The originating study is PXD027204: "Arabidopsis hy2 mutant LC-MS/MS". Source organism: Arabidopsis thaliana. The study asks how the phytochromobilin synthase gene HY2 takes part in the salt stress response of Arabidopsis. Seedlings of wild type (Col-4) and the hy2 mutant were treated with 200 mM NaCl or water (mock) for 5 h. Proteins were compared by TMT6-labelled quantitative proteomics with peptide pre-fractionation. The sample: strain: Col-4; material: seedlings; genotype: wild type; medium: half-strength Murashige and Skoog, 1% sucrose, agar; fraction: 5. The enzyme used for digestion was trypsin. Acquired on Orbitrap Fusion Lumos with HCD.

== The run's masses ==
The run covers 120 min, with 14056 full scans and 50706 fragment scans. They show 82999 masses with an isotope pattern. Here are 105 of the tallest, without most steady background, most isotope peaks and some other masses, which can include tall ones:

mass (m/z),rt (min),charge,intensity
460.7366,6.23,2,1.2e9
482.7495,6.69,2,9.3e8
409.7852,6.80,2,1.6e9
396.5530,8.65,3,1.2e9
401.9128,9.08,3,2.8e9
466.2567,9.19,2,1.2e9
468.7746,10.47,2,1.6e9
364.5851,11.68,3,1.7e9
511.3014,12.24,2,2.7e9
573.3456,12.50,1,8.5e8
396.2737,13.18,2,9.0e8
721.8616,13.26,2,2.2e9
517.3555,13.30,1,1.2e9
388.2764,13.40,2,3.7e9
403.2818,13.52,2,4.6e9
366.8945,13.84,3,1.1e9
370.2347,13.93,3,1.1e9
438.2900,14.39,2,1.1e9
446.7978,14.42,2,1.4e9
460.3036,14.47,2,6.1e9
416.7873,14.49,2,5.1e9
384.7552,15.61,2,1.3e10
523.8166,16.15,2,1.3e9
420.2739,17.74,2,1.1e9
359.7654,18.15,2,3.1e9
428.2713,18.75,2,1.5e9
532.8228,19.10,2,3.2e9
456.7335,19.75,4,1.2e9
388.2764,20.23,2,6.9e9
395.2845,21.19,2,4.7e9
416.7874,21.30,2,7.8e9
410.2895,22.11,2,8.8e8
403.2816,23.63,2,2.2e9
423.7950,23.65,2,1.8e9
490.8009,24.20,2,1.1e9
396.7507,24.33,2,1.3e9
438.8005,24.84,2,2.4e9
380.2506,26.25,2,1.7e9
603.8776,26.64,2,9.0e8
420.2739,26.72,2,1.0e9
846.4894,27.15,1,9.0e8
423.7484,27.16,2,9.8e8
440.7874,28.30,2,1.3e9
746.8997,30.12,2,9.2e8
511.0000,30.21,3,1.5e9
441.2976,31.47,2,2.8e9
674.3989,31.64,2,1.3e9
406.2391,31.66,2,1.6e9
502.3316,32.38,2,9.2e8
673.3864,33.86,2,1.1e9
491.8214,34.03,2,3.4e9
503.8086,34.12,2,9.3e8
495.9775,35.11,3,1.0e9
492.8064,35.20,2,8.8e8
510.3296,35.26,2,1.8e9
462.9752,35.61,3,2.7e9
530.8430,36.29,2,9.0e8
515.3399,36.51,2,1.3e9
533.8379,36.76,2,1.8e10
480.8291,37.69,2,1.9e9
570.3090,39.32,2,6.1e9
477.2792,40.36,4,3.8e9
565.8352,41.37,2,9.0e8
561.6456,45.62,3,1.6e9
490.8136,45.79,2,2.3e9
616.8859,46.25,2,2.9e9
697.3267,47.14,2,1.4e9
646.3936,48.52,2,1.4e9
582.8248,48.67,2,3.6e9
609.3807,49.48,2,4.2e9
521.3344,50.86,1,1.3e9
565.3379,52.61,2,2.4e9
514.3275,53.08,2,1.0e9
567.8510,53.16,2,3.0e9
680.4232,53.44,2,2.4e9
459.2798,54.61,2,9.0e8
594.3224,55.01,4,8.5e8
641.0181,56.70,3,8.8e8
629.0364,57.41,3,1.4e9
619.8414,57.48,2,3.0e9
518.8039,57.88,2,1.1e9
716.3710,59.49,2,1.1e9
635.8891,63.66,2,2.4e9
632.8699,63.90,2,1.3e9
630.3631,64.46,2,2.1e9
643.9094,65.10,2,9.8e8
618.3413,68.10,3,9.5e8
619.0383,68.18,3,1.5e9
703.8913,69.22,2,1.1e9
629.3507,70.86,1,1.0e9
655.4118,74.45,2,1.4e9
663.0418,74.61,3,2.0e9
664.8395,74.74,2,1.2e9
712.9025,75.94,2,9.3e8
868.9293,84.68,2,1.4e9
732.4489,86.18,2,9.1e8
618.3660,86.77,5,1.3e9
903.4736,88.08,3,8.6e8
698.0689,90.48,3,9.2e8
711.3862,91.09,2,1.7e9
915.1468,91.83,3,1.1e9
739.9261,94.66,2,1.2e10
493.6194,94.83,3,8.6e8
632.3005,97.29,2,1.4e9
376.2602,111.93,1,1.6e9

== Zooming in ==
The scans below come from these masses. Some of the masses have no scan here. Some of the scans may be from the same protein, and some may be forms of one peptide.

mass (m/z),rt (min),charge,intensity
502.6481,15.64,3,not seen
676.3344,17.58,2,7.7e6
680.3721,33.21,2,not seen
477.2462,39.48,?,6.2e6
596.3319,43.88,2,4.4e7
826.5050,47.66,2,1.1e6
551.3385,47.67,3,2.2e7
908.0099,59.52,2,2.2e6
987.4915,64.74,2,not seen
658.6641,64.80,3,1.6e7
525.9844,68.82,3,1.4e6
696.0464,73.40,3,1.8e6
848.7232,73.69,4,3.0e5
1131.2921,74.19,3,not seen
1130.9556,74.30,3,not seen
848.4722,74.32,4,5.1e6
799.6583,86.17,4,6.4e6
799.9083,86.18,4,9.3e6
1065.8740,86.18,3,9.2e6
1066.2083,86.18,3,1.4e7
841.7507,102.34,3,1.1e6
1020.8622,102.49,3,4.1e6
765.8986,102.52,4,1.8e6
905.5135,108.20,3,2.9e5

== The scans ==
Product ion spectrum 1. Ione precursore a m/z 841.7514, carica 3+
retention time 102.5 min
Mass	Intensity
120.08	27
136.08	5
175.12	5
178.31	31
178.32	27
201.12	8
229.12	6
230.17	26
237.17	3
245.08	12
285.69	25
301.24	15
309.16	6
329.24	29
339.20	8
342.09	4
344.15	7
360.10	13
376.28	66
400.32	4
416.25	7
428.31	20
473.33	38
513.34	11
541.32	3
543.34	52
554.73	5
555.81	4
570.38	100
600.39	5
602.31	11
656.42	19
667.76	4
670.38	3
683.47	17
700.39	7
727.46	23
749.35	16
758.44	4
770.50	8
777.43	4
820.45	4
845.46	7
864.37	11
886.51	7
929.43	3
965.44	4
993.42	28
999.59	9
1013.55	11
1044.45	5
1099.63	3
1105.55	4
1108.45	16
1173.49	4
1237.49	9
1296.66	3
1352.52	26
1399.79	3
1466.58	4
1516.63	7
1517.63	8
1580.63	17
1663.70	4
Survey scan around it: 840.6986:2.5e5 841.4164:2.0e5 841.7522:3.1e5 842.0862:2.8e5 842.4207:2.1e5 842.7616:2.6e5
Possible peptides:
- (tmt)-WGEM(ox)DEDEDLDFLLPPK(tmt) | 0.99
Protein: Eukaryotic translation initiation factor 3 subunit G (EIF3G1, F4J6A1)
Ions assigned:
m/z 570.38: y3+
m/z 376.28: y1+
m/z 473.33: y2+
m/z 993.42: b6+
m/z 120.08: imm F
m/z 230.17: whole tag
m/z 1352.52: b9+
m/z 285.69: y3++
m/z 683.47: y4+
m/z 1580.63: b11+
m/z 749.35: b4+
m/z 1108.45: b7+
m/z 360.10: int. DED
m/z 245.08: int. DE
m/z 602.31: b3+
m/z 864.37: b5+
m/z 1237.49: b8+
m/z 1517.63: b11-CH4SO+ 13C
m/z 201.12: int. DL-CO
m/z 344.15: int. DLD
m/z 1516.63: b11-CH4SO+
m/z 416.25: b1+
m/z 229.12: int. DL
m/z 1044.45: b7-CH4SO+
m/z 1173.49: b8-CH4SO+
m/z 342.09: int. DED-H2O
m/z 1663.70: b12-CH4SO+
m/z 237.17: y2++
m/z 929.43: b6-CH4SO+

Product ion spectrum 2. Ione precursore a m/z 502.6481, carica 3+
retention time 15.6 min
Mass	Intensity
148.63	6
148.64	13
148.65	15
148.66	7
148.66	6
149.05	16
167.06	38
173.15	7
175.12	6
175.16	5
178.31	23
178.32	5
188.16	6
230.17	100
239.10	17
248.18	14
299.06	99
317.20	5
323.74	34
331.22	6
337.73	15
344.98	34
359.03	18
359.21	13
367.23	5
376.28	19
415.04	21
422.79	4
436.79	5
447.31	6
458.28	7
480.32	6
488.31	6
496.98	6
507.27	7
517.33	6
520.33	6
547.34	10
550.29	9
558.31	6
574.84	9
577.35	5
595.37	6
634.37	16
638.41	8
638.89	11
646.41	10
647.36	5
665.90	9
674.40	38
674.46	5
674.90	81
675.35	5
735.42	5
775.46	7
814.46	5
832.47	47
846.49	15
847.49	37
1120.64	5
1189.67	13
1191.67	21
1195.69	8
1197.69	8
Possible peptides:
- (tmt)-SK(tmt)PTGGGSK(tmt) | 0.99
Protein: Protein disulfide-isomerase 2-3 (PDIL2-3, O48773)
Ions assigned:
m/z 230.17: whole tag
m/z 832.47: y7+
m/z 376.28: y1+
m/z 634.37: y5+
m/z 337.73: b2++
m/z 359.21: y6-H2O++
m/z 595.37: y8++
m/z 520.33: y3+
m/z 317.20: b1+
m/z 436.79: b4++
m/z 814.46: y7-H2O+
m/z 577.35: y4+
m/z 674.46: b2+
m/z 735.42: y6+

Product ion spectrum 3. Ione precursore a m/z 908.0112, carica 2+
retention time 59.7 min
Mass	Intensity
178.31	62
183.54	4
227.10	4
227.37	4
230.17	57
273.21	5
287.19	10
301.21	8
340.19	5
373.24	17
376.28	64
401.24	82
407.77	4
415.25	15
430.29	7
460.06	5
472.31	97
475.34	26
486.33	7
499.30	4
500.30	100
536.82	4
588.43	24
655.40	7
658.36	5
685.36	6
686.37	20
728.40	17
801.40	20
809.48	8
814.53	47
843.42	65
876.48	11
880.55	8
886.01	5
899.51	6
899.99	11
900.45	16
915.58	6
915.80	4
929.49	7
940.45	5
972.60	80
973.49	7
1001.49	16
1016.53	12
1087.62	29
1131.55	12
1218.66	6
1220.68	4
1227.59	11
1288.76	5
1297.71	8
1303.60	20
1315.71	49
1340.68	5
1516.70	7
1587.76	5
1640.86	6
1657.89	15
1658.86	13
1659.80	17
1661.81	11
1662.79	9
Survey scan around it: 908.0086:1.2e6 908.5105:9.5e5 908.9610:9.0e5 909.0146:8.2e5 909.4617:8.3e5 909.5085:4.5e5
Possible peptides:
- (tmt)-GNVPMN(deam)GTPEIVK(tmt) | 0.99
Protein: Protein disulfide-isomerase 2-3 (PDIL2-3, O48773)
Ions assigned:
m/z 500.30: b3+
m/z 472.31: a3+
m/z 401.24: b2+
m/z 972.60: y7+
m/z 843.42: b6+
m/z 376.28: y1+
m/z 230.17: whole tag
m/z 1315.71: y10+
m/z 814.53: y5+
m/z 1087.62: y8+
m/z 475.34: y2+
m/z 588.43: y3+
m/z 728.40: b5+
m/z 373.24: a2+
m/z 900.45: b7+
m/z 1001.49: b8+
m/z 1227.59: b10+
m/z 287.19: b1+
m/z 1297.71: y10-H2O+
m/z 973.49: a8+
m/z 915.58: y6+
m/z 899.51: precursor-NH3++
m/z 1218.66: y9+
m/z 1340.68: b11+
m/z 340.19: int. PEI
m/z 658.36: y10++
m/z 227.10: int. PE

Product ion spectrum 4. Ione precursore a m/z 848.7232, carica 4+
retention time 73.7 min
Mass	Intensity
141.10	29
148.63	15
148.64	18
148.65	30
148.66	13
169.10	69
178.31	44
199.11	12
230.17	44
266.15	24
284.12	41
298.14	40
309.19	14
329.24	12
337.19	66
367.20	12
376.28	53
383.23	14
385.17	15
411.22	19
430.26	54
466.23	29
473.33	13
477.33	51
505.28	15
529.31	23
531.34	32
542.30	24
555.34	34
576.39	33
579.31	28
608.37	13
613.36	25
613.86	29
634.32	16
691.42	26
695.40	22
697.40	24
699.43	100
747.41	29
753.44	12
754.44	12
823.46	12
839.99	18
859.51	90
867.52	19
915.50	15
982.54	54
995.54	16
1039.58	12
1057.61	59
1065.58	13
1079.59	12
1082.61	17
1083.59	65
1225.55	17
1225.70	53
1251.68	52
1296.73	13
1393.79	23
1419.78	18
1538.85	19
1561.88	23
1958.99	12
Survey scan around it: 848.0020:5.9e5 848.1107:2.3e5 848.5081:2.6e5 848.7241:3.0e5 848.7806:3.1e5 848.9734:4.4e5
Possible peptides:
- (tmt)-VTTPAPADTPAPAPAEIPAPAPAPTPADVTK(tmt) at M+1 | 0.99
Protein: Uncharacterized protein At3g61260 (At3g61260, Q9M2D8)
Ions assigned:
m/z 699.43: b5+
m/z 859.51: y6+
m/z 169.10: int. PA
m/z 337.19: int. PAPA
m/z 1083.59: b9+
m/z 1057.61: y8+
m/z 982.54: b8+
m/z 430.26: y6++
m/z 376.28: y1+
m/z 1225.70: y10+
m/z 1251.68: b11+
m/z 477.33: y2+
m/z 230.17: whole tag
m/z 284.12: int. PAD
m/z 298.14: int. PAE
m/z 576.39: y3+
m/z 531.34: b3+
m/z 466.23: int. PAPAE
m/z 141.10: int. PA-CO
m/z 613.86: y10++ 13C
m/z 579.31: int. PAPAEI
m/z 691.42: y4+
m/z 613.36: y10++
m/z 697.40: y12++
m/z 266.15: int. PAP
m/z 1561.88: y14+
m/z 1393.79: y12+
m/z 529.31: y8++
m/z 867.52: b7+
m/z 411.22: int. PAEI
m/z 1419.78: b13+
m/z 505.28: int. PAPAPA
m/z 385.17: int. PADT
m/z 1296.73: y11+
m/z 1065.58: b9-H2O+
m/z 367.20: int. TPAP
m/z 199.11: int. TP
m/z 329.24: b1+

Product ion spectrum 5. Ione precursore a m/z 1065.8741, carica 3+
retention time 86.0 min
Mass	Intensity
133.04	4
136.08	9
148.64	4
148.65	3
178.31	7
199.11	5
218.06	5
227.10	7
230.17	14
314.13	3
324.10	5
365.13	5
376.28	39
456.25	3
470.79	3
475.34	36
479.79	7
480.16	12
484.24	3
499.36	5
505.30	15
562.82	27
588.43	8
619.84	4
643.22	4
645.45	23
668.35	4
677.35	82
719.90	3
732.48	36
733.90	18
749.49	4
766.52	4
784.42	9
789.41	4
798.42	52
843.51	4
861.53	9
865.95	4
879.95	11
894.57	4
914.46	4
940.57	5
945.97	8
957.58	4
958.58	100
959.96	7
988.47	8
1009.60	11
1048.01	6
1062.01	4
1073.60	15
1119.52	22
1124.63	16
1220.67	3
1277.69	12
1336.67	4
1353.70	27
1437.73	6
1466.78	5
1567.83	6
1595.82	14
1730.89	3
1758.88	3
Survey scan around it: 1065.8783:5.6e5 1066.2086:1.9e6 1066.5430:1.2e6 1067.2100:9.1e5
Possible peptides:
- (tmt)-IRPAVQDDGGDIEYC(cam)GFDPESGIVK(tmt) | 0.99
Protein: NifU-like protein 4, mitochondrial (NIFU4, Q9LIG6)
Ions assigned:
m/z 958.58: y7+
m/z 677.35: b11++
m/z 798.42: b13++
m/z 376.28: y1+
m/z 475.34: y2+
m/z 732.48: y5+
m/z 562.82: b8++
m/z 1353.70: b11+
m/z 645.45: y4+
m/z 1119.52: b18++
m/z 733.90: b12++
m/z 1124.63: b8+
m/z 1073.60: y8+
m/z 505.30: b7++
m/z 230.17: whole tag
m/z 1595.82: b13+
m/z 1277.69: y10+
m/z 480.16: int. C(cam)GFD
m/z 879.95: b14++
m/z 1009.60: b7+
m/z 861.53: y6+
m/z 136.08: imm Y
m/z 988.47: b16++
m/z 588.43: y3+
m/z 227.10: int. PE
m/z 959.96: b15++
m/z 479.79: y7++
m/z 1437.73: y11+
m/z 1567.83: a13+
m/z 499.36: b2+
m/z 940.57: y7-H2O+
m/z 365.13: int. C(cam)GF
m/z 1466.78: b12+
m/z 199.11: int. PE-CO
m/z 218.06: int. C(cam)G
m/z 324.10: int. YC(cam)
m/z 766.52: b5+
m/z 619.84: b10++
m/z 133.04: imm C(cam)
m/z 789.41: b13-H2O++
m/z 749.49: b5-NH3+
m/z 894.57: b6+
m/z 1062.01: b17++
m/z 668.35: b11-H2O++
m/z 1336.67: b11-NH3+
m/z 843.51: y6-H2O+
m/z 484.24: int. PESGI
m/z 1758.88: b14+
m/z 1220.67: y9+
m/z 470.79: y7-H2O++
m/z 314.13: int. PES
m/z 1730.89: a14+

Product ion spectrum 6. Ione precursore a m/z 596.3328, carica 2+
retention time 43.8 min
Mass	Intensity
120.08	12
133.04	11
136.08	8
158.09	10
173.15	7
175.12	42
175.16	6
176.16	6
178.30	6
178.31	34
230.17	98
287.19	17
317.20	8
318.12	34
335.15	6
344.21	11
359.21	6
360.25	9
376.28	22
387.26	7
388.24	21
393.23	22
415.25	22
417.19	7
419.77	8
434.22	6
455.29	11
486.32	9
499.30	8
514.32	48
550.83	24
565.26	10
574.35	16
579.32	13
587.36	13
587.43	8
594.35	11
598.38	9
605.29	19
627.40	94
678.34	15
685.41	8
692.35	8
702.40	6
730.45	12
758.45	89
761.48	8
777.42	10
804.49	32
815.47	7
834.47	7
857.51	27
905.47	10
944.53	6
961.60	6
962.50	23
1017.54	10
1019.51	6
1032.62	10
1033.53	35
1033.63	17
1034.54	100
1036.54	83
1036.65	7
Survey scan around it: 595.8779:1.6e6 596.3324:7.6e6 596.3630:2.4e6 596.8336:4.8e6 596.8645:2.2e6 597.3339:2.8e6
Possible peptides:
- (tmt)-GGAVLMVC(cam)R | 0.99
Protein: Eukaryotic translation initiation factor 3 subunit G (EIF3G1, F4J6A1)
Ions assigned:
m/z 230.17: whole tag
m/z 627.40: b5+
m/z 758.45: b6+
m/z 514.32: b4+
m/z 175.12: y1+
m/z 318.12: y2-NH3+
m/z 857.51: b7+
m/z 415.25: b3+
m/z 287.19: b1+
m/z 678.34: y5+
m/z 730.45: a6+
m/z 133.04: imm C(cam)
m/z 344.21: b2+
m/z 1017.54: b8+
m/z 158.09: y1-NH3+
m/z 565.26: y4+
m/z 777.42: y6+
m/z 905.47: y8+
m/z 486.32: a4+
m/z 417.19: y3-NH3+
m/z 387.26: a3+
m/z 434.22: y3+
m/z 335.15: y2+

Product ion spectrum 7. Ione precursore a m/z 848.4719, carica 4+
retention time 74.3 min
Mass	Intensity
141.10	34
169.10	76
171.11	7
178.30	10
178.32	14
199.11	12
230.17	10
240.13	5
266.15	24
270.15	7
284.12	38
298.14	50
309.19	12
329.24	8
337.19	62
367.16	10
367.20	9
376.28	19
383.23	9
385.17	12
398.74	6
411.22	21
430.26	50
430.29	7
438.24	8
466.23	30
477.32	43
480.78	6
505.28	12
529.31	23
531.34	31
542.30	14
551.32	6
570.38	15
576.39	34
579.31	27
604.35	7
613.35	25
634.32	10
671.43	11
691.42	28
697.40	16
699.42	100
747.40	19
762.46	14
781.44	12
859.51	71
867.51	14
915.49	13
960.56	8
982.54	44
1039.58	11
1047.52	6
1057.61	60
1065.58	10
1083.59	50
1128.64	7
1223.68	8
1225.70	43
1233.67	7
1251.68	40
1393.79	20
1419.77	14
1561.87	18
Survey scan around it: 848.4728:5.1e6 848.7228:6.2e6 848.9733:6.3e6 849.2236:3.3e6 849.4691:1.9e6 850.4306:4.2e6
Possible peptides:
- (tmt)-VTTPAPADTPAPAPAEIPAPAPAPTPADVTK(tmt) | 0.99
Protein: Uncharacterized protein At3g61260 (At3g61260, Q9M2D8)
Ions assigned:
m/z 699.42: b5+
m/z 169.10: int. PA
m/z 859.51: y6+
m/z 337.19: int. PAPA
m/z 1057.61: y8+
m/z 298.14: int. PAE
m/z 1083.59: b9+
m/z 430.26: y6++
m/z 982.54: b8+
m/z 1225.70: y10+
m/z 477.32: y2+
m/z 1251.68: b11+
m/z 284.12: int. PAD
m/z 141.10: int. PA-CO
m/z 576.39: y3+
m/z 531.34: b3+
m/z 466.23: int. PAPAE
m/z 691.42: y4+
m/z 579.31: int. PAPAEI
m/z 613.35: y10++
m/z 266.15: int. PAP
m/z 529.31: y8++
m/z 411.22: int. PAEI
m/z 1393.79: y12+
m/z 376.28: y1+
m/z 1561.87: y14+
m/z 697.40: y12++
m/z 867.51: b7+
m/z 1419.77: b13+
m/z 762.46: y5+
m/z 385.17: int. PADT
m/z 505.28: int. PAPAPA
m/z 199.11: int. TP
m/z 781.44: y14++
m/z 671.43: a5+
m/z 1065.58: b9-H2O+
m/z 230.17: whole tag
m/z 367.20: int. TPAP
m/z 329.24: b1+
m/z 960.56: y7+
m/z 1223.68: a11+
m/z 171.11: int. TP-CO
m/z 604.35: y10-H2O++
m/z 270.15: int. TPA
m/z 1128.64: y9+
m/z 430.29: b2+
m/z 1233.67: b11-H2O+
m/z 480.78: y7++
m/z 240.13: int. APA

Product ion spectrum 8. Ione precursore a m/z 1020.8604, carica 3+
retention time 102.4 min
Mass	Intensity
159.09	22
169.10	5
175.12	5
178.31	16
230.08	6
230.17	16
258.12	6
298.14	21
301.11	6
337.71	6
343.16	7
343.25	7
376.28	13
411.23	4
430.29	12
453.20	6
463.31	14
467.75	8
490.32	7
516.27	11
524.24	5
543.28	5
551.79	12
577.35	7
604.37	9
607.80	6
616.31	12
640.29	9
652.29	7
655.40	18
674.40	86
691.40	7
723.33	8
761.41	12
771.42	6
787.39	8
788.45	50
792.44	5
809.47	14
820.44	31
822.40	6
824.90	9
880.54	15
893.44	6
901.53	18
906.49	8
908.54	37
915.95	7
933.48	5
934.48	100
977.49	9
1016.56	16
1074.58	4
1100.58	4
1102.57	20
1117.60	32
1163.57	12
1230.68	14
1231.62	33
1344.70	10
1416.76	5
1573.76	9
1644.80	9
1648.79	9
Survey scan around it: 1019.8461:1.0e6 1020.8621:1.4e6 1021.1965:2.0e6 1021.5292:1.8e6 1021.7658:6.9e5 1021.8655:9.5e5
Possible peptides:
- (tmt)-LFNSENPAELNDAWLTDINPNSK(tmt) | 0.99
Protein: Glutamine--tRNA ligase, cytoplasmic (OVA9, Q8W4F3)
Ions assigned:
m/z 934.48: b6+
m/z 674.40: y4+
m/z 788.45: y5+
m/z 1231.62: b9+
m/z 1117.60: y8+
m/z 820.44: b5+
m/z 159.09: imm W
m/z 298.14: int. PAE
m/z 1102.57: b8+
m/z 901.53: y6+
m/z 1016.56: y7+
m/z 230.17: whole tag
m/z 463.31: y2+
m/z 1230.68: y9+
m/z 376.28: y1+
m/z 1344.70: b10+
m/z 1644.80: b13+
m/z 640.29: int. PAELND
m/z 1573.76: b12+
m/z 604.37: b3+
m/z 906.49: y14-H2O++
m/z 691.40: b4+
m/z 577.35: y3+
m/z 343.16: int. LND
m/z 490.32: b2+
m/z 343.25: b1+
m/z 771.42: y5-NH3+
m/z 230.08: int. ND
m/z 301.11: int. NDA
m/z 258.12: int. AW
m/z 337.71: y4++
m/z 792.44: a5+
m/z 169.10: int. PA
m/z 1416.76: y10+
m/z 411.23: int. PAEL
m/z 1074.58: a8+
m/z 1100.58: y8-NH3+

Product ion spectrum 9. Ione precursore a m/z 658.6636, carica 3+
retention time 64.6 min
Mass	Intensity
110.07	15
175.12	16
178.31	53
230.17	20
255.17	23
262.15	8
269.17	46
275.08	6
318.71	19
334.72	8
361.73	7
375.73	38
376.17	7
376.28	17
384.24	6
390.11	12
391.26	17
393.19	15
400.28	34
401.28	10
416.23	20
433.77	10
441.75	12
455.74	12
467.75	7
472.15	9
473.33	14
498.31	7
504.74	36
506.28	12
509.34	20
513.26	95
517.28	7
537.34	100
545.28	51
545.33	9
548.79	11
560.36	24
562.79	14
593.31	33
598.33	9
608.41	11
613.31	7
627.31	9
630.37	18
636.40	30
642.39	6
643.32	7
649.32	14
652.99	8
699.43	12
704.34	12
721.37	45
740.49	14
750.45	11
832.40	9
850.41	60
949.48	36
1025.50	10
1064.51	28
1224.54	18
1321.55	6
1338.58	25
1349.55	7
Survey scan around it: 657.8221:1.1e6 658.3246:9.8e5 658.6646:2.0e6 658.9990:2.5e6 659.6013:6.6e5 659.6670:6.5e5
Possible peptides:
- (tmt)-LGHVNC(cam)DVEQSIMSR | 0.99
Protein: Protein disulfide-isomerase 2-3 (PDIL2-3, O48773)
Ions assigned:
m/z 537.34: b3+
m/z 513.26: b7++
m/z 850.41: y7+
m/z 269.17: b3++
m/z 721.37: y6+
m/z 375.73: b5++
m/z 504.74: b7-NH3++
m/z 949.48: y8+
m/z 400.28: b2+
m/z 593.31: y5+
m/z 636.40: b4+
m/z 1064.51: y9+
m/z 1338.58: y11+
m/z 230.17: whole tag
m/z 509.34: a3+
m/z 318.71: b4++
m/z 1224.54: y10+
m/z 175.12: y1+
m/z 393.19: y3+
m/z 110.07: imm H
m/z 562.79: b8++
m/z 390.11: int. NC(cam)D
m/z 455.74: b6++
m/z 704.34: y6-NH3+
m/z 506.28: y4+
m/z 608.41: a4+
m/z 750.45: b5+
m/z 1025.50: b7+
m/z 627.31: b9++
m/z 832.40: y7-H2O+
m/z 262.15: y2+
m/z 652.99: precursor-NH3+++
m/z 376.17: y3-NH3+
m/z 1321.55: y11-NH3+
m/z 275.08: int. NC(cam)

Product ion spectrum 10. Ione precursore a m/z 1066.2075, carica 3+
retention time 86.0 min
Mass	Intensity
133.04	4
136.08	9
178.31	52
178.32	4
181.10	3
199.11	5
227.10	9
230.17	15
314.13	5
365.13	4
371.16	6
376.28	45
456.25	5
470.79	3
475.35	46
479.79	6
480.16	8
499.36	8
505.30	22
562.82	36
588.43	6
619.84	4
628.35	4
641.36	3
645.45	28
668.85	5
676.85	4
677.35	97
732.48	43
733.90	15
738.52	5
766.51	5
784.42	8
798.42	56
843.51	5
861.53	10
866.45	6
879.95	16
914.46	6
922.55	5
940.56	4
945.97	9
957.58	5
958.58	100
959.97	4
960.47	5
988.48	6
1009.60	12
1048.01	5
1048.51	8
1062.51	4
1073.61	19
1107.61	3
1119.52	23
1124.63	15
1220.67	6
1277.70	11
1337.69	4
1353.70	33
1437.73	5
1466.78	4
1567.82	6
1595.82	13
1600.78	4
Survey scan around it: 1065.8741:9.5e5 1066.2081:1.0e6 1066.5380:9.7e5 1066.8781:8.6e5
Possible peptides:
- (tmt)-IRPAVQDDGGDIEYC(cam)GFDPESGIVK(tmt) at M+1 | 0.99
Protein: NifU-like protein 4, mitochondrial (NIFU4, Q9LIG6)
Ions assigned:
m/z 958.58: y7+
m/z 677.35: b11++
m/z 798.42: b13++
m/z 475.35: y2+
m/z 376.28: y1+
m/z 732.48: y5+
m/z 562.82: b8++
m/z 1353.70: b11+
m/z 645.45: y4+
m/z 1119.52: b18++
m/z 505.30: b7++
m/z 1073.61: y8+
m/z 879.95: b14++
m/z 1124.63: b8+
m/z 733.90: b12++
m/z 230.17: whole tag
m/z 1595.82: b13+
m/z 1009.60: b7+
m/z 1277.70: y10+
m/z 861.53: y6+
m/z 227.10: int. PE
m/z 136.08: imm Y
m/z 480.16: int. C(cam)GFD
m/z 499.36: b2+
m/z 1567.82: a13+
m/z 1220.67: y9+
m/z 988.48: b16++
m/z 371.16: int. PESG
m/z 479.79: y7++
m/z 588.43: y3+
m/z 199.11: int. PE-CO
m/z 314.13: int. PES
m/z 738.52: a5+
m/z 960.47: b15++ 13C
m/z 1437.73: y11+
m/z 843.51: y6-H2O+
m/z 766.51: b5+
m/z 668.85: b11-NH3++
m/z 365.13: int. C(cam)GF
m/z 1600.78: y12+
m/z 940.56: y7-H2O+
m/z 1466.78: b12+
m/z 959.97: b15++
m/z 619.84: b10++
m/z 133.04: imm C(cam)
m/z 470.79: y7-H2O++
m/z 1107.61: b8-NH3+

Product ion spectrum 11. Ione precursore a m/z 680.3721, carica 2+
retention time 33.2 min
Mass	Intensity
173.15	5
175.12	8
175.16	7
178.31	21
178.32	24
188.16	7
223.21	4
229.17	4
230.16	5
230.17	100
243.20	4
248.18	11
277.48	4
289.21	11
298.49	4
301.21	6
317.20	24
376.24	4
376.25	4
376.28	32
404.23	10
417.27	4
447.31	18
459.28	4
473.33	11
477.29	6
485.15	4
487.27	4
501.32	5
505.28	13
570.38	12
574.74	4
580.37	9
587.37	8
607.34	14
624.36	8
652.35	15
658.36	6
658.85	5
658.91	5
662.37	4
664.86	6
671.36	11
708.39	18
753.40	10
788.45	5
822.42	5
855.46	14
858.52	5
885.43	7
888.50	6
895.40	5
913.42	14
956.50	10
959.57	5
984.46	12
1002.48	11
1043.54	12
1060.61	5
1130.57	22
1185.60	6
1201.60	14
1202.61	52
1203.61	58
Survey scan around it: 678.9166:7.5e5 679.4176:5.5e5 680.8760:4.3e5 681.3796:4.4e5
Possible peptides:
- (tmt)-SSTFTC(cam)AK(tmt) | 0.99
Protein: Pathogenesis-related thaumatin superfamily protein (At1g20030, A0A654EBE0)
Ions assigned:
m/z 230.17: whole tag
m/z 376.28: y1+
m/z 317.20: b1+
m/z 708.39: y4+
m/z 447.31: y2+
m/z 652.35: b4+
m/z 607.34: y3+
m/z 855.46: y5+
m/z 913.42: b6+
m/z 505.28: b3+
m/z 1043.54: y7+
m/z 984.46: b7+
m/z 289.21: a1+
m/z 671.36: precursor-H2O++
m/z 404.23: b2+
m/z 956.50: y6+
m/z 753.40: b5+
m/z 624.36: a4+
m/z 885.43: a6+
m/z 477.29: a3+
m/z 487.27: b3-H2O+
m/z 376.24: a2+

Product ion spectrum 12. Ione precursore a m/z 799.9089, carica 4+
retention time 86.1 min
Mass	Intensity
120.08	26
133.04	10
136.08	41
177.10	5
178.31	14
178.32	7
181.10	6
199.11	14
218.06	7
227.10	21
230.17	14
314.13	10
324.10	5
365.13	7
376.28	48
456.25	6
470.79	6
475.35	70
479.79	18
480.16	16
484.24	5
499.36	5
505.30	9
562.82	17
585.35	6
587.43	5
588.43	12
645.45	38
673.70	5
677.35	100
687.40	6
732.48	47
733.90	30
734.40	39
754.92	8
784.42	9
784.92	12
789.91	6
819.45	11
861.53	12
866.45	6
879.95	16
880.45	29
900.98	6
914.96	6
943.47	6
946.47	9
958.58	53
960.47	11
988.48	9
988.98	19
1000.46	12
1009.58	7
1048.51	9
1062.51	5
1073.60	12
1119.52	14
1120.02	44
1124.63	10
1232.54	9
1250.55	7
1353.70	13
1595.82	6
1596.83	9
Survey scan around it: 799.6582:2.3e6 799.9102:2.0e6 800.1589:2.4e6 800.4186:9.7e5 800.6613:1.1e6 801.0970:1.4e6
Possible peptides:
- (tmt)-IRPAVQDDGGDIEYC(cam)GFDPESGIVK(tmt) at M+1 | 0.99
Protein: NifU-like protein 4, mitochondrial (NIFU4, Q9LIG6)
Ions assigned:
m/z 677.35: b11++
m/z 475.35: y2+
m/z 958.58: y7+
m/z 376.28: y1+
m/z 732.48: y5+
m/z 1120.02: b18++ 13C
m/z 136.08: imm Y
m/z 734.40: b12++ 13C
m/z 645.45: y4+
m/z 733.90: b12++
m/z 880.45: b14++ 13C
m/z 120.08: imm F
m/z 227.10: int. PE
m/z 988.98: b16++ 13C
m/z 479.79: y7++
m/z 562.82: b8++
m/z 879.95: b14++
m/z 480.16: int. C(cam)GFD
m/z 1119.52: b18++
m/z 199.11: int. PE-CO
m/z 230.17: whole tag
m/z 1353.70: b11+
m/z 588.43: y3+
m/z 861.53: y6+
m/z 1073.60: y8+
m/z 1124.63: b8+
m/z 314.13: int. PES
m/z 133.04: imm C(cam)
m/z 505.30: b7++
m/z 1596.83: b13+ 13C
m/z 988.48: b16++
m/z 365.13: int. C(cam)GF
m/z 218.06: int. C(cam)G
m/z 1595.82: b13+
m/z 470.79: y7-H2O++
m/z 484.24: int. PESGI
m/z 499.36: b2+
m/z 324.10: int. YC(cam)

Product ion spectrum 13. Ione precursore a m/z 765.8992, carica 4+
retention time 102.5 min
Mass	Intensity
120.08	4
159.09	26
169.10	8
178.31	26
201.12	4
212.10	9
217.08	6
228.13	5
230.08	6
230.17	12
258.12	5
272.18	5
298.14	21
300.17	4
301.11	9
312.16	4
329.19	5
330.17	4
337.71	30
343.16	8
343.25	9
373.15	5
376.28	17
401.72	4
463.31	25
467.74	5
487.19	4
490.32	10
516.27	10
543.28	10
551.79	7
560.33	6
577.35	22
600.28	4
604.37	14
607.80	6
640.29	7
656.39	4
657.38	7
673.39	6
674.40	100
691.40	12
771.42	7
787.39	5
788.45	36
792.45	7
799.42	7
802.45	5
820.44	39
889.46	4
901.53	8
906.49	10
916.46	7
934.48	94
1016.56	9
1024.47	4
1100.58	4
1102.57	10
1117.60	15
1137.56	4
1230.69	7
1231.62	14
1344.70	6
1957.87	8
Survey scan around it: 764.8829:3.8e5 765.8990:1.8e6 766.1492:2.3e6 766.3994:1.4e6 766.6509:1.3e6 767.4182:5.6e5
Same neutral mass as scan 8, at another charge and at about the same time. The peaks in common include that scan's y3+, y4+, y4++, y5+, y6+, y7+, y8+ and y9+.
Possible peptides:
- (tmt)-LFNSENPAELNDAWLTDINPNSK(tmt) | 0.99
Protein: Glutamine--tRNA ligase, cytoplasmic (OVA9, Q8W4F3)
Ions assigned:
m/z 674.40: y4+
m/z 934.48: b6+
m/z 820.44: b5+
m/z 788.45: y5+
m/z 337.71: y4++
m/z 159.09: imm W
m/z 463.31: y2+
m/z 577.35: y3+
m/z 298.14: int. PAE
m/z 376.28: y1+
m/z 1117.60: y8+
m/z 1231.62: b9+
m/z 604.37: b3+
m/z 230.17: whole tag
m/z 691.40: b4+
m/z 1102.57: b8+
m/z 490.32: b2+
m/z 906.49: a6+
m/z 343.25: b1+
m/z 301.11: int. NDA
m/z 1016.56: y7+
m/z 212.10: int. NP
m/z 169.10: int. PA
m/z 343.16: int. LND
m/z 901.53: y6+
m/z 640.29: int. PAELND
m/z 792.45: a5+
m/z 1230.69: y9+
m/z 657.38: y4-NH3+
m/z 771.42: y5-NH3+
m/z 1344.70: b10+
m/z 673.39: b4-H2O+
m/z 217.08: int. SE
m/z 560.33: y3-NH3+
m/z 230.08: int. ND
m/z 258.12: int. AW
m/z 373.15: int. DAW
m/z 228.13: int. LN
m/z 329.19: y4-NH3++
m/z 272.18: int. WL-CO
m/z 120.08: imm F
m/z 312.16: int. LTD-H2O
m/z 330.17: int. LTD
m/z 1100.58: y8-NH3+
m/z 656.39: y4-H2O+
m/z 300.17: int. WL
m/z 487.19: int. NDAW

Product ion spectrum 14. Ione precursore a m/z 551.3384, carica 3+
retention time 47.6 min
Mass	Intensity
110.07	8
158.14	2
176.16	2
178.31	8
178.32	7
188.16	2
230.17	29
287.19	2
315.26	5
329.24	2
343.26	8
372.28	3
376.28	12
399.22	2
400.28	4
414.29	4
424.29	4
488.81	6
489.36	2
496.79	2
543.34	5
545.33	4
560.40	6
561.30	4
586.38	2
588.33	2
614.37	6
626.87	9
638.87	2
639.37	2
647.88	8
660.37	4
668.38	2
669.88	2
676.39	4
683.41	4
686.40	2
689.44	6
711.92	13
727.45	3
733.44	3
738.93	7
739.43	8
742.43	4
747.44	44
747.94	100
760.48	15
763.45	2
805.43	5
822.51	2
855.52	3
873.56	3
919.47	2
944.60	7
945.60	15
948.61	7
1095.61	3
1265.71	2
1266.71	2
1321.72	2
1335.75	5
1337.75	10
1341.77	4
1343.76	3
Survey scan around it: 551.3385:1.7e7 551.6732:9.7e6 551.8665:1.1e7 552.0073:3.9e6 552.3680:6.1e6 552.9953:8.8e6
Possible peptides:
- (tmt)-GIFEENK(tmt)K(tmt) | 0.90
Protein: Glutamine--tRNA ligase, cytoplasmic (OVA9, Q8W4F3)
Ions assigned:
m/z 230.17: whole tag
m/z 376.28: y1+
m/z 626.87: y6++
m/z 488.81: y4++
m/z 805.43: b5+
m/z 676.39: b4+
m/z 424.29: y3++
m/z 545.33: precursor-H2O+++
m/z 400.28: b2+
m/z 683.41: y7++
m/z 372.28: a2+
m/z 287.19: b1+
m/z 919.47: b6+
m/z 638.87: b7++

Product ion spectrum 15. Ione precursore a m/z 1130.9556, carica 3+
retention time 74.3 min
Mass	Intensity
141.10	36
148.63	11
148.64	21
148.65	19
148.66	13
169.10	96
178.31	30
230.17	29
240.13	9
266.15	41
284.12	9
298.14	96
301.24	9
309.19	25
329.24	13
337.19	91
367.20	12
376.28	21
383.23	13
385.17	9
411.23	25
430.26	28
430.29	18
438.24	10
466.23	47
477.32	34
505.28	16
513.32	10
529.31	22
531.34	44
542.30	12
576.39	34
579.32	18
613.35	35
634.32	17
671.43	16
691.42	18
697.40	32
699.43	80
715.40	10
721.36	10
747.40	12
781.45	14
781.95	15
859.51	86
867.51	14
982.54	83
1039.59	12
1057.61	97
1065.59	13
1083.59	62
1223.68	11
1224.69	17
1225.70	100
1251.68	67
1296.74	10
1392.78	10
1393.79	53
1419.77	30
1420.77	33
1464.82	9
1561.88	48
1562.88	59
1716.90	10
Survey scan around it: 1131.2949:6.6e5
Same neutral mass as scan 7, at another charge and at about the same time. Shared peaks include scan 7's y8+, y8++, y10+, y10++, y12+, y12++, y14+ and y14++.
Possible peptides:
- (tmt)-VTTPAPADTPAPAPAEIPAPAPAPTPADVTK(tmt) | 0.99
Protein: Uncharacterized protein At3g61260 (At3g61260, Q9M2D8)
Ions assigned:
m/z 1225.70: y10+
m/z 1057.61: y8+
m/z 169.10: int. PA
m/z 298.14: int. PAE
m/z 337.19: int. PAPA
m/z 859.51: y6+
m/z 982.54: b8+
m/z 699.43: b5+
m/z 1251.68: b11+
m/z 1083.59: b9+
m/z 1562.88: y14+ 13C
m/z 1393.79: y12+
m/z 1561.88: y14+
m/z 466.23: int. PAPAE
m/z 531.34: b3+
m/z 266.15: int. PAP
m/z 141.10: int. PA-CO
m/z 613.35: y10++
m/z 576.39: y3+
m/z 477.32: y2+
m/z 1420.77: b13+ 13C
m/z 697.40: y12++
m/z 1419.77: b13+
m/z 230.17: whole tag
m/z 430.26: y6++
m/z 411.23: int. PAEI
m/z 529.31: y8++
m/z 376.28: y1+
m/z 691.42: y4+
m/z 430.29: b2+
m/z 579.32: int. PAPAEI
m/z 1224.69: a11+ 13C
m/z 671.43: a5+
m/z 505.28: int. PAPAPA
m/z 781.95: y14++ 13C
m/z 781.45: y14++
m/z 867.51: b7+
m/z 329.24: b1+
m/z 1065.59: b9-H2O+
m/z 367.20: int. TPAP
m/z 1223.68: a11+
m/z 1716.90: b16+
m/z 1296.74: y11+
m/z 513.32: b3-H2O+
m/z 385.17: int. PADT
m/z 240.13: int. APA
m/z 284.12: int. PAD
m/z 301.24: a1+
m/z 1464.82: y13+

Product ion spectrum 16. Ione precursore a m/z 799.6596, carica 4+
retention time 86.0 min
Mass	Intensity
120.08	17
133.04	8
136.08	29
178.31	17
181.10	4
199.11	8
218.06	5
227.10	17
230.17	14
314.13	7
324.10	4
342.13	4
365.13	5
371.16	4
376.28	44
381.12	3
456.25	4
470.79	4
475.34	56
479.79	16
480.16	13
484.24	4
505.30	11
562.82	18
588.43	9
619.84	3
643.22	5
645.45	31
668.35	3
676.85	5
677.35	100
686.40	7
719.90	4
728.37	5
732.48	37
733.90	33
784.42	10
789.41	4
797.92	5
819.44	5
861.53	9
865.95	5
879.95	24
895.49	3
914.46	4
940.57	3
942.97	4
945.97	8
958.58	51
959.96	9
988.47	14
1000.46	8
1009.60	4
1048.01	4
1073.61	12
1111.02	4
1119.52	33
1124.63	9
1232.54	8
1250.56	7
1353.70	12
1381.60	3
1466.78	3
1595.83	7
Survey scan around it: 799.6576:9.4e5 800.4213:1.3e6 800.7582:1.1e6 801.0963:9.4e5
Same neutral mass as scan 5, in a different charge state and at about the same time. Recurring here: that scan's y2+, y3+, y4+, y5+, y6+, y7+, y7++ and y8+.
Possible peptides:
- (tmt)-IRPAVQDDGGDIEYC(cam)GFDPESGIVK(tmt) | 0.99
Protein: NifU-like protein 4, mitochondrial (NIFU4, Q9LIG6)
Ions assigned:
m/z 677.35: b11++
m/z 475.34: y2+
m/z 958.58: y7+
m/z 376.28: y1+
m/z 732.48: y5+
m/z 733.90: b12++
m/z 1119.52: b18++
m/z 645.45: y4+
m/z 136.08: imm Y
m/z 879.95: b14++
m/z 562.82: b8++
m/z 227.10: int. PE
m/z 120.08: imm F
m/z 479.79: y7++
m/z 230.17: whole tag
m/z 988.47: b16++
m/z 480.16: int. C(cam)GFD
m/z 1353.70: b11+
m/z 1073.61: y8+
m/z 505.30: b7++
m/z 588.43: y3+
m/z 861.53: y6+
m/z 959.96: b15++
m/z 1124.63: b8+
m/z 133.04: imm C(cam)
m/z 199.11: int. PE-CO
m/z 1595.83: b13+
m/z 314.13: int. PES
m/z 218.06: int. C(cam)G
m/z 365.13: int. C(cam)GF
m/z 470.79: y7-H2O++
m/z 1111.02: b18-NH3++
m/z 1009.60: b7+
m/z 371.16: int. PESG
m/z 324.10: int. YC(cam)
m/z 342.13: int. DPE
m/z 484.24: int. PESGI
m/z 789.41: b13-H2O++
m/z 668.35: b11-H2O++
m/z 1466.78: b12+
m/z 619.84: b10++
m/z 381.12: int. YC(cam)G
m/z 940.57: y7-H2O+

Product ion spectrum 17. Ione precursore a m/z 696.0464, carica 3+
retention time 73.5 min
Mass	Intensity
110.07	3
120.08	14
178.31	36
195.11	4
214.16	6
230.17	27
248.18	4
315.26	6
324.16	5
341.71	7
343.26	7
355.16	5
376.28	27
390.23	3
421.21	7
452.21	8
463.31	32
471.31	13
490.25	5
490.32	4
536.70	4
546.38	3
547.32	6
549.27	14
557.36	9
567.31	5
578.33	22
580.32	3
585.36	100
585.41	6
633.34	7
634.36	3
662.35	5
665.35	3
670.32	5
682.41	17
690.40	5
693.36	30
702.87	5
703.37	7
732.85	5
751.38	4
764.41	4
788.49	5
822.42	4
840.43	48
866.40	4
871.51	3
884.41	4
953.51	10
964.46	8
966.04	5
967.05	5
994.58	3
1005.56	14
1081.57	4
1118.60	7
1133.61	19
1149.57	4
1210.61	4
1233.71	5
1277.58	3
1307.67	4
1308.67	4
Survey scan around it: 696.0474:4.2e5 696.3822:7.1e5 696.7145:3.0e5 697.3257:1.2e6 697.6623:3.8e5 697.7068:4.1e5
Possible peptides:
- (tmt)-IQNPPPEQIFDDSK(tmt) | 0.99
Protein: Uncharacterized protein At3g61260 (At3g61260, Q9M2D8)
Ions assigned:
m/z 585.36: b3+
m/z 840.43: y5+
m/z 463.31: y2+
m/z 693.36: y4+
m/z 230.17: whole tag
m/z 376.28: y1+
m/z 578.33: y3+
m/z 1133.61: b8+
m/z 682.41: b4+
m/z 120.08: imm F
m/z 1005.56: b7+
m/z 549.27: int. PPPEQ
m/z 471.31: b2+
m/z 953.51: y6+
m/z 557.36: a3+
m/z 452.21: int. PPEQ
m/z 343.26: b1+
m/z 703.37: y10++ 13C
m/z 421.21: int. PPPE
m/z 315.26: a1+
m/z 702.87: y10++
m/z 355.16: int. PEQ
m/z 662.35: int. PPPEQI
m/z 324.16: int. PPE
m/z 751.38: y11++
m/z 822.42: y5-H2O+
m/z 1308.67: y9+ 13C
m/z 1210.61: y8+
m/z 1081.57: y7+
m/z 195.11: int. PP
m/z 1307.67: y9+

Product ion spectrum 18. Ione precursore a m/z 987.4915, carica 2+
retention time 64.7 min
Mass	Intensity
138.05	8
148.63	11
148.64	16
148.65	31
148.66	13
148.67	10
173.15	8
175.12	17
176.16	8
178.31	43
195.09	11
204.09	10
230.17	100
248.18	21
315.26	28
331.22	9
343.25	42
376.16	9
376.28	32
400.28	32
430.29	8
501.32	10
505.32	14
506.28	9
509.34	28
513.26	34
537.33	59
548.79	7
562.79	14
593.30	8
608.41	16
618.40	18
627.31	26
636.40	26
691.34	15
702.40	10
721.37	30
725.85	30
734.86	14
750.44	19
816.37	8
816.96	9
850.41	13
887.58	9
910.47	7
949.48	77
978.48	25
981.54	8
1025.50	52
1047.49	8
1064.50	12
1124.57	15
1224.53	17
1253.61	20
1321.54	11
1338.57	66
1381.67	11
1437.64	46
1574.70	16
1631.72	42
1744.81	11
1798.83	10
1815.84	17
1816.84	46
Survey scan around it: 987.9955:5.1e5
The same neutral mass as scan 9, in a different charge state and at about the same time. The peaks in common include that scan's y4+, y5+, y6+, y7+, y8+, y9+, y10+ and y11+.
Possible peptides:
- (tmt)-LGHVNC(cam)DVEQSIMSR | 0.99
Protein: Protein disulfide-isomerase 2-3 (PDIL2-3, O48773)
Ions assigned:
m/z 230.17: whole tag
m/z 949.48: y8+
m/z 1338.57: y11+
m/z 537.33: b3+
m/z 1025.50: b7+
m/z 1437.64: y12+
m/z 343.25: b1+
m/z 1631.72: y14+
m/z 513.26: b7++
m/z 400.28: b2+
m/z 721.37: y6+
m/z 725.85: b11-H2O++
m/z 315.26: a1+
m/z 509.34: a3+
m/z 636.40: b4+
m/z 627.31: b9++
m/z 978.48: precursor-H2O++
m/z 1253.61: b9+
m/z 750.44: b5+
m/z 175.12: y1+
m/z 1224.53: y10+
m/z 1574.70: y13+
m/z 608.41: a4+
m/z 1124.57: b8+
m/z 691.34: b10++
m/z 562.79: b8++
m/z 734.86: b11++
m/z 850.41: y7+
m/z 1064.50: y9+
m/z 1381.67: b10+
m/z 1321.54: y11-NH3+
m/z 195.09: int. GH
m/z 506.28: y4+
m/z 376.16: y3-NH3+
m/z 816.37: y14++
m/z 593.30: y5+
m/z 1047.49: y9-NH3+
m/z 910.47: b6+

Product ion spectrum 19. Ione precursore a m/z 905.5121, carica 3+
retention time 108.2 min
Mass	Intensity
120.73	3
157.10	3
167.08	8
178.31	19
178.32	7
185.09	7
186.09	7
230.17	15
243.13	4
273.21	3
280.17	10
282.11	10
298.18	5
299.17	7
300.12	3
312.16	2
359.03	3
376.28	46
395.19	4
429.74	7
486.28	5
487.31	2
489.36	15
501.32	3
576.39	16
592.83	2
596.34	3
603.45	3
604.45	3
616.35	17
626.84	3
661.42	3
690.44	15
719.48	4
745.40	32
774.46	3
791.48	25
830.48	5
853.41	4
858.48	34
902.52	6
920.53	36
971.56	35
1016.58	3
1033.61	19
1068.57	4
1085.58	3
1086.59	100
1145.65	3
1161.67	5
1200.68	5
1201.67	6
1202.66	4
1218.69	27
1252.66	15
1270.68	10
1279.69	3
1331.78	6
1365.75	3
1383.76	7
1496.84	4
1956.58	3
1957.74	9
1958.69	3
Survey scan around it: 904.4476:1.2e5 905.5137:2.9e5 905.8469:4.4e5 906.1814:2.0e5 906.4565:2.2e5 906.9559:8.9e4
Possible peptides:
- (tmt)-GTIDEILDPSLIGQIETNSLK(tmt) | 0.99
Protein: Probable receptor-like protein kinase At2g23200 (At2g23200, O22187)
Ions assigned:
m/z 1086.59: b8+
m/z 376.28: y1+
m/z 920.53: y6+
m/z 971.56: b7+
m/z 858.48: b6+
m/z 745.40: b5+
m/z 1218.69: y9+
m/z 791.48: y5+
m/z 1033.61: y7+
m/z 616.35: b4+
m/z 576.39: y3+
m/z 489.36: y2+
m/z 1252.66: b10-H2O+
m/z 230.17: whole tag
m/z 690.44: y4+
m/z 1270.68: b10+
m/z 280.17: int. PSL-H2O
m/z 282.11: int. DPS-H2O
m/z 167.08: int. PS-H2O
m/z 186.09: int. GQ
m/z 1383.76: b11+
m/z 299.17: int. IGQ
m/z 185.09: int. PS
m/z 1331.78: y10+
m/z 1201.67: y9-NH3+
m/z 902.52: y6-H2O+
m/z 1200.68: y9-H2O+
m/z 298.18: int. PSL
m/z 1161.67: y8+
m/z 830.48: a6+
m/z 1496.84: b12+
m/z 243.13: int. EI
m/z 1068.57: b8-H2O+
m/z 1365.75: b11-H2O+
m/z 157.10: int. PS-CO
m/z 501.32: b3+
m/z 596.34: int. PSLIGQ
m/z 300.12: int. DPS
m/z 774.46: y5-NH3+
m/z 1016.58: y7-NH3+

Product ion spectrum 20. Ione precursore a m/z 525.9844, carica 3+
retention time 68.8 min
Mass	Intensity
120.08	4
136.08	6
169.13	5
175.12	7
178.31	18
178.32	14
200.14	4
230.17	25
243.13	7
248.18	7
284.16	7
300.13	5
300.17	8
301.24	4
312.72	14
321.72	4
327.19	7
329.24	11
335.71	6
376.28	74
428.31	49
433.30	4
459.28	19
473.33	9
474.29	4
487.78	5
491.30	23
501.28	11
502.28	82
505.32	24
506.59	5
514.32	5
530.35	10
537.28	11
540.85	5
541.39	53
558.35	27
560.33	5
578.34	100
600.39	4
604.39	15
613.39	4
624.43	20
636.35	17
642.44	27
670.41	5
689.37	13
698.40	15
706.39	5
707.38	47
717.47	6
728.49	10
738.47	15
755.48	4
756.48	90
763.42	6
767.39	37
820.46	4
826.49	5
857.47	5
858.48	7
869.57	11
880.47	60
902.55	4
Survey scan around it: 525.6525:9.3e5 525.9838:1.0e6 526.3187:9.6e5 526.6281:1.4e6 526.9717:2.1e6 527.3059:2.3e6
Possible peptides:
- (tmt)-VVITNLESDK(tmt) | 0.99
Protein: Glutamine--tRNA ligase, cytoplasmic (OVA9, Q8W4F3)
Ions assigned:
m/z 578.34: y3+
m/z 756.48: b5+
m/z 376.28: y1+
m/z 541.39: b3+
m/z 428.31: b2+
m/z 707.38: y4+
m/z 642.44: b4+
m/z 230.17: whole tag
m/z 491.30: y2+
m/z 624.43: b4-H2O+
m/z 738.47: b5-H2O+
m/z 689.37: y4-H2O+
m/z 869.57: b6+
m/z 329.24: b1+
m/z 728.49: a5+
m/z 243.13: int. LE
m/z 560.33: y3-H2O+
m/z 820.46: y5+
m/z 301.24: a1+
Looks chimeric with: (tmt)-ASNPVIMVQAYR (3+), giving y1+ 175.12, b3+ 502.28, y4+ 537.28, y5+ 636.35, b5+ 698.40, y6+ 767.39, y7+ 880.47

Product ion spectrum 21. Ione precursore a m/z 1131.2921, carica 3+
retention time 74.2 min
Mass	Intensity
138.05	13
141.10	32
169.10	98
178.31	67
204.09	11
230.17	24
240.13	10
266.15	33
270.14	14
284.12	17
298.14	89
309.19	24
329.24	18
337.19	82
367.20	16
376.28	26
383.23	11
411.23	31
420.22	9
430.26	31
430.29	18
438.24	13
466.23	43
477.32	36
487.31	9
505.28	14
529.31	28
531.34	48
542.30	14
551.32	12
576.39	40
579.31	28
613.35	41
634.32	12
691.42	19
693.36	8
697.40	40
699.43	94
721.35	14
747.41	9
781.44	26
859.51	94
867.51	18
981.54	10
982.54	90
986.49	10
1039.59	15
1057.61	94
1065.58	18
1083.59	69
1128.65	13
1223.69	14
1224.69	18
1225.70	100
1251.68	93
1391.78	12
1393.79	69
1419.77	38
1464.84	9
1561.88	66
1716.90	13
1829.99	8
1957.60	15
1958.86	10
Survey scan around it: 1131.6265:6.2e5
Possible peptides:
- (tmt)-VTTPAPADTPAPAPAEIPAPAPAPTPADVTK(tmt) at M+1 | 0.99
Protein: Uncharacterized protein At3g61260 (At3g61260, Q9M2D8)
Ions assigned:
m/z 1225.70: y10+
m/z 169.10: int. PA
m/z 699.43: b5+
m/z 1057.61: y8+
m/z 859.51: y6+
m/z 1251.68: b11+
m/z 982.54: b8+
m/z 298.14: int. PAE
m/z 337.19: int. PAPA
m/z 1083.59: b9+
m/z 1393.79: y12+
m/z 1561.88: y14+
m/z 531.34: b3+
m/z 466.23: int. PAPAE
m/z 613.35: y10++
m/z 697.40: y12++
m/z 576.39: y3+
m/z 1419.77: b13+
m/z 477.32: y2+
m/z 266.15: int. PAP
m/z 141.10: int. PA-CO
m/z 430.26: y6++
m/z 411.23: int. PAEI
m/z 529.31: y8++
m/z 579.31: int. PAPAEI
m/z 376.28: y1+
m/z 781.44: y14++
m/z 230.17: whole tag
m/z 691.42: y4+
m/z 867.51: b7+
m/z 1065.58: b9-H2O+
m/z 329.24: b1+
m/z 430.29: b2+
m/z 284.12: int. PAD
m/z 367.20: int. TPAP
m/z 270.14: int. TPA
m/z 505.28: int. PAPAPA
m/z 1128.65: y9+
m/z 1716.90: b16+
m/z 1391.78: a13+
m/z 240.13: int. APA
m/z 1464.84: y13+
m/z 1829.99: b17+

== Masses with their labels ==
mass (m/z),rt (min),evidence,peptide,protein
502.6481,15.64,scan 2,(tmt)-SK(tmt)PTGGGSK(tmt),PDIL2-3
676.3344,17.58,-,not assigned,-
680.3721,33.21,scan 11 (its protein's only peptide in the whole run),(tmt)-SSTFTC(cam)AK(tmt),Pathogenesis-related thaumatin superfamily protein (A0A654EBE0) (rests on one peptide)
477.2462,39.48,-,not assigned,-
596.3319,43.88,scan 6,(tmt)-GGAVLMVC(cam)R,EIF3G1
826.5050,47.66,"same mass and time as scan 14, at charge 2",(tmt)-GIFEENK(tmt)K(tmt),OVA9
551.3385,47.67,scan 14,(tmt)-GIFEENK(tmt)K(tmt),OVA9
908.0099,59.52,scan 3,(tmt)-GNVPMN(deam)GTPEIVK(tmt),PDIL2-3
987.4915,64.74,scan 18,(tmt)-LGHVNC(cam)DVEQSIMSR,PDIL2-3
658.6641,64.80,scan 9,(tmt)-LGHVNC(cam)DVEQSIMSR,PDIL2-3
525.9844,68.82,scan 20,(tmt)-VVITNLESDK(tmt),OVA9
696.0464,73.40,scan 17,(tmt)-IQNPPPEQIFDDSK(tmt),At3g61260
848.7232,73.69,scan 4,(tmt)-VTTPAPADTPAPAPAEIPAPAPAPTPADVTK(tmt) at M+1,At3g61260
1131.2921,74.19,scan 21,(tmt)-VTTPAPADTPAPAPAEIPAPAPAPTPADVTK(tmt) at M+1,At3g61260
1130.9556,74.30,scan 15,(tmt)-VTTPAPADTPAPAPAEIPAPAPAPTPADVTK(tmt),At3g61260
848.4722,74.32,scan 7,(tmt)-VTTPAPADTPAPAPAEIPAPAPAPTPADVTK(tmt),At3g61260
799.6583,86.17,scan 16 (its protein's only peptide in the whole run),(tmt)-IRPAVQDDGGDIEYC(cam)GFDPESGIVK(tmt),NIFU4 (rests on one peptide)
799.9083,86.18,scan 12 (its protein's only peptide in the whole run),(tmt)-IRPAVQDDGGDIEYC(cam)GFDPESGIVK(tmt) at M+1,NIFU4 (rests on one peptide)
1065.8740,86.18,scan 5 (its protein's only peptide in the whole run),(tmt)-IRPAVQDDGGDIEYC(cam)GFDPESGIVK(tmt),NIFU4 (rests on one peptide)
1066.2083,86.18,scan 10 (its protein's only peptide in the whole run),(tmt)-IRPAVQDDGGDIEYC(cam)GFDPESGIVK(tmt) at M+1,NIFU4 (rests on one peptide)
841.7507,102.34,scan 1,(tmt)-WGEM(ox)DEDEDLDFLLPPK(tmt),EIF3G1
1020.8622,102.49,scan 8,(tmt)-LFNSENPAELNDAWLTDINPNSK(tmt),OVA9
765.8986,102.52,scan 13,(tmt)-LFNSENPAELNDAWLTDINPNSK(tmt),OVA9
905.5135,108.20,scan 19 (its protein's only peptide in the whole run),(tmt)-GTIDEILDPSLIGQIETNSLK(tmt),At2g23200 (rests on one peptide)

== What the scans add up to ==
- Scans 1 and 6: 2 peptides of Eukaryotic translation initiation factor 3 subunit G (EIF3G1, F4J6A1). These scans cover residues 14-30 and 159-167 of its 321 residues.
- Scans 2, 3, 9 and 18: 3 peptides of Protein disulfide-isomerase 2-3 (PDIL2-3, O48773). These scans cover residues 147-155, 215-229 and 393-405 of its 440 residues.
- Scans 4, 7, 15, 17 and 21: 2 peptides of Uncharacterized protein At3g61260 (At3g61260, Q9M2D8). These scans cover residues 17-47 and 54-67 of its 212 residues.
- Scans 8, 13, 14 and 20: 3 peptides of Glutamine--tRNA ligase, cytoplasmic (OVA9, Q8W4F3). These scans cover residues 133-140, 590-599 and 716-738 of its 795 residues.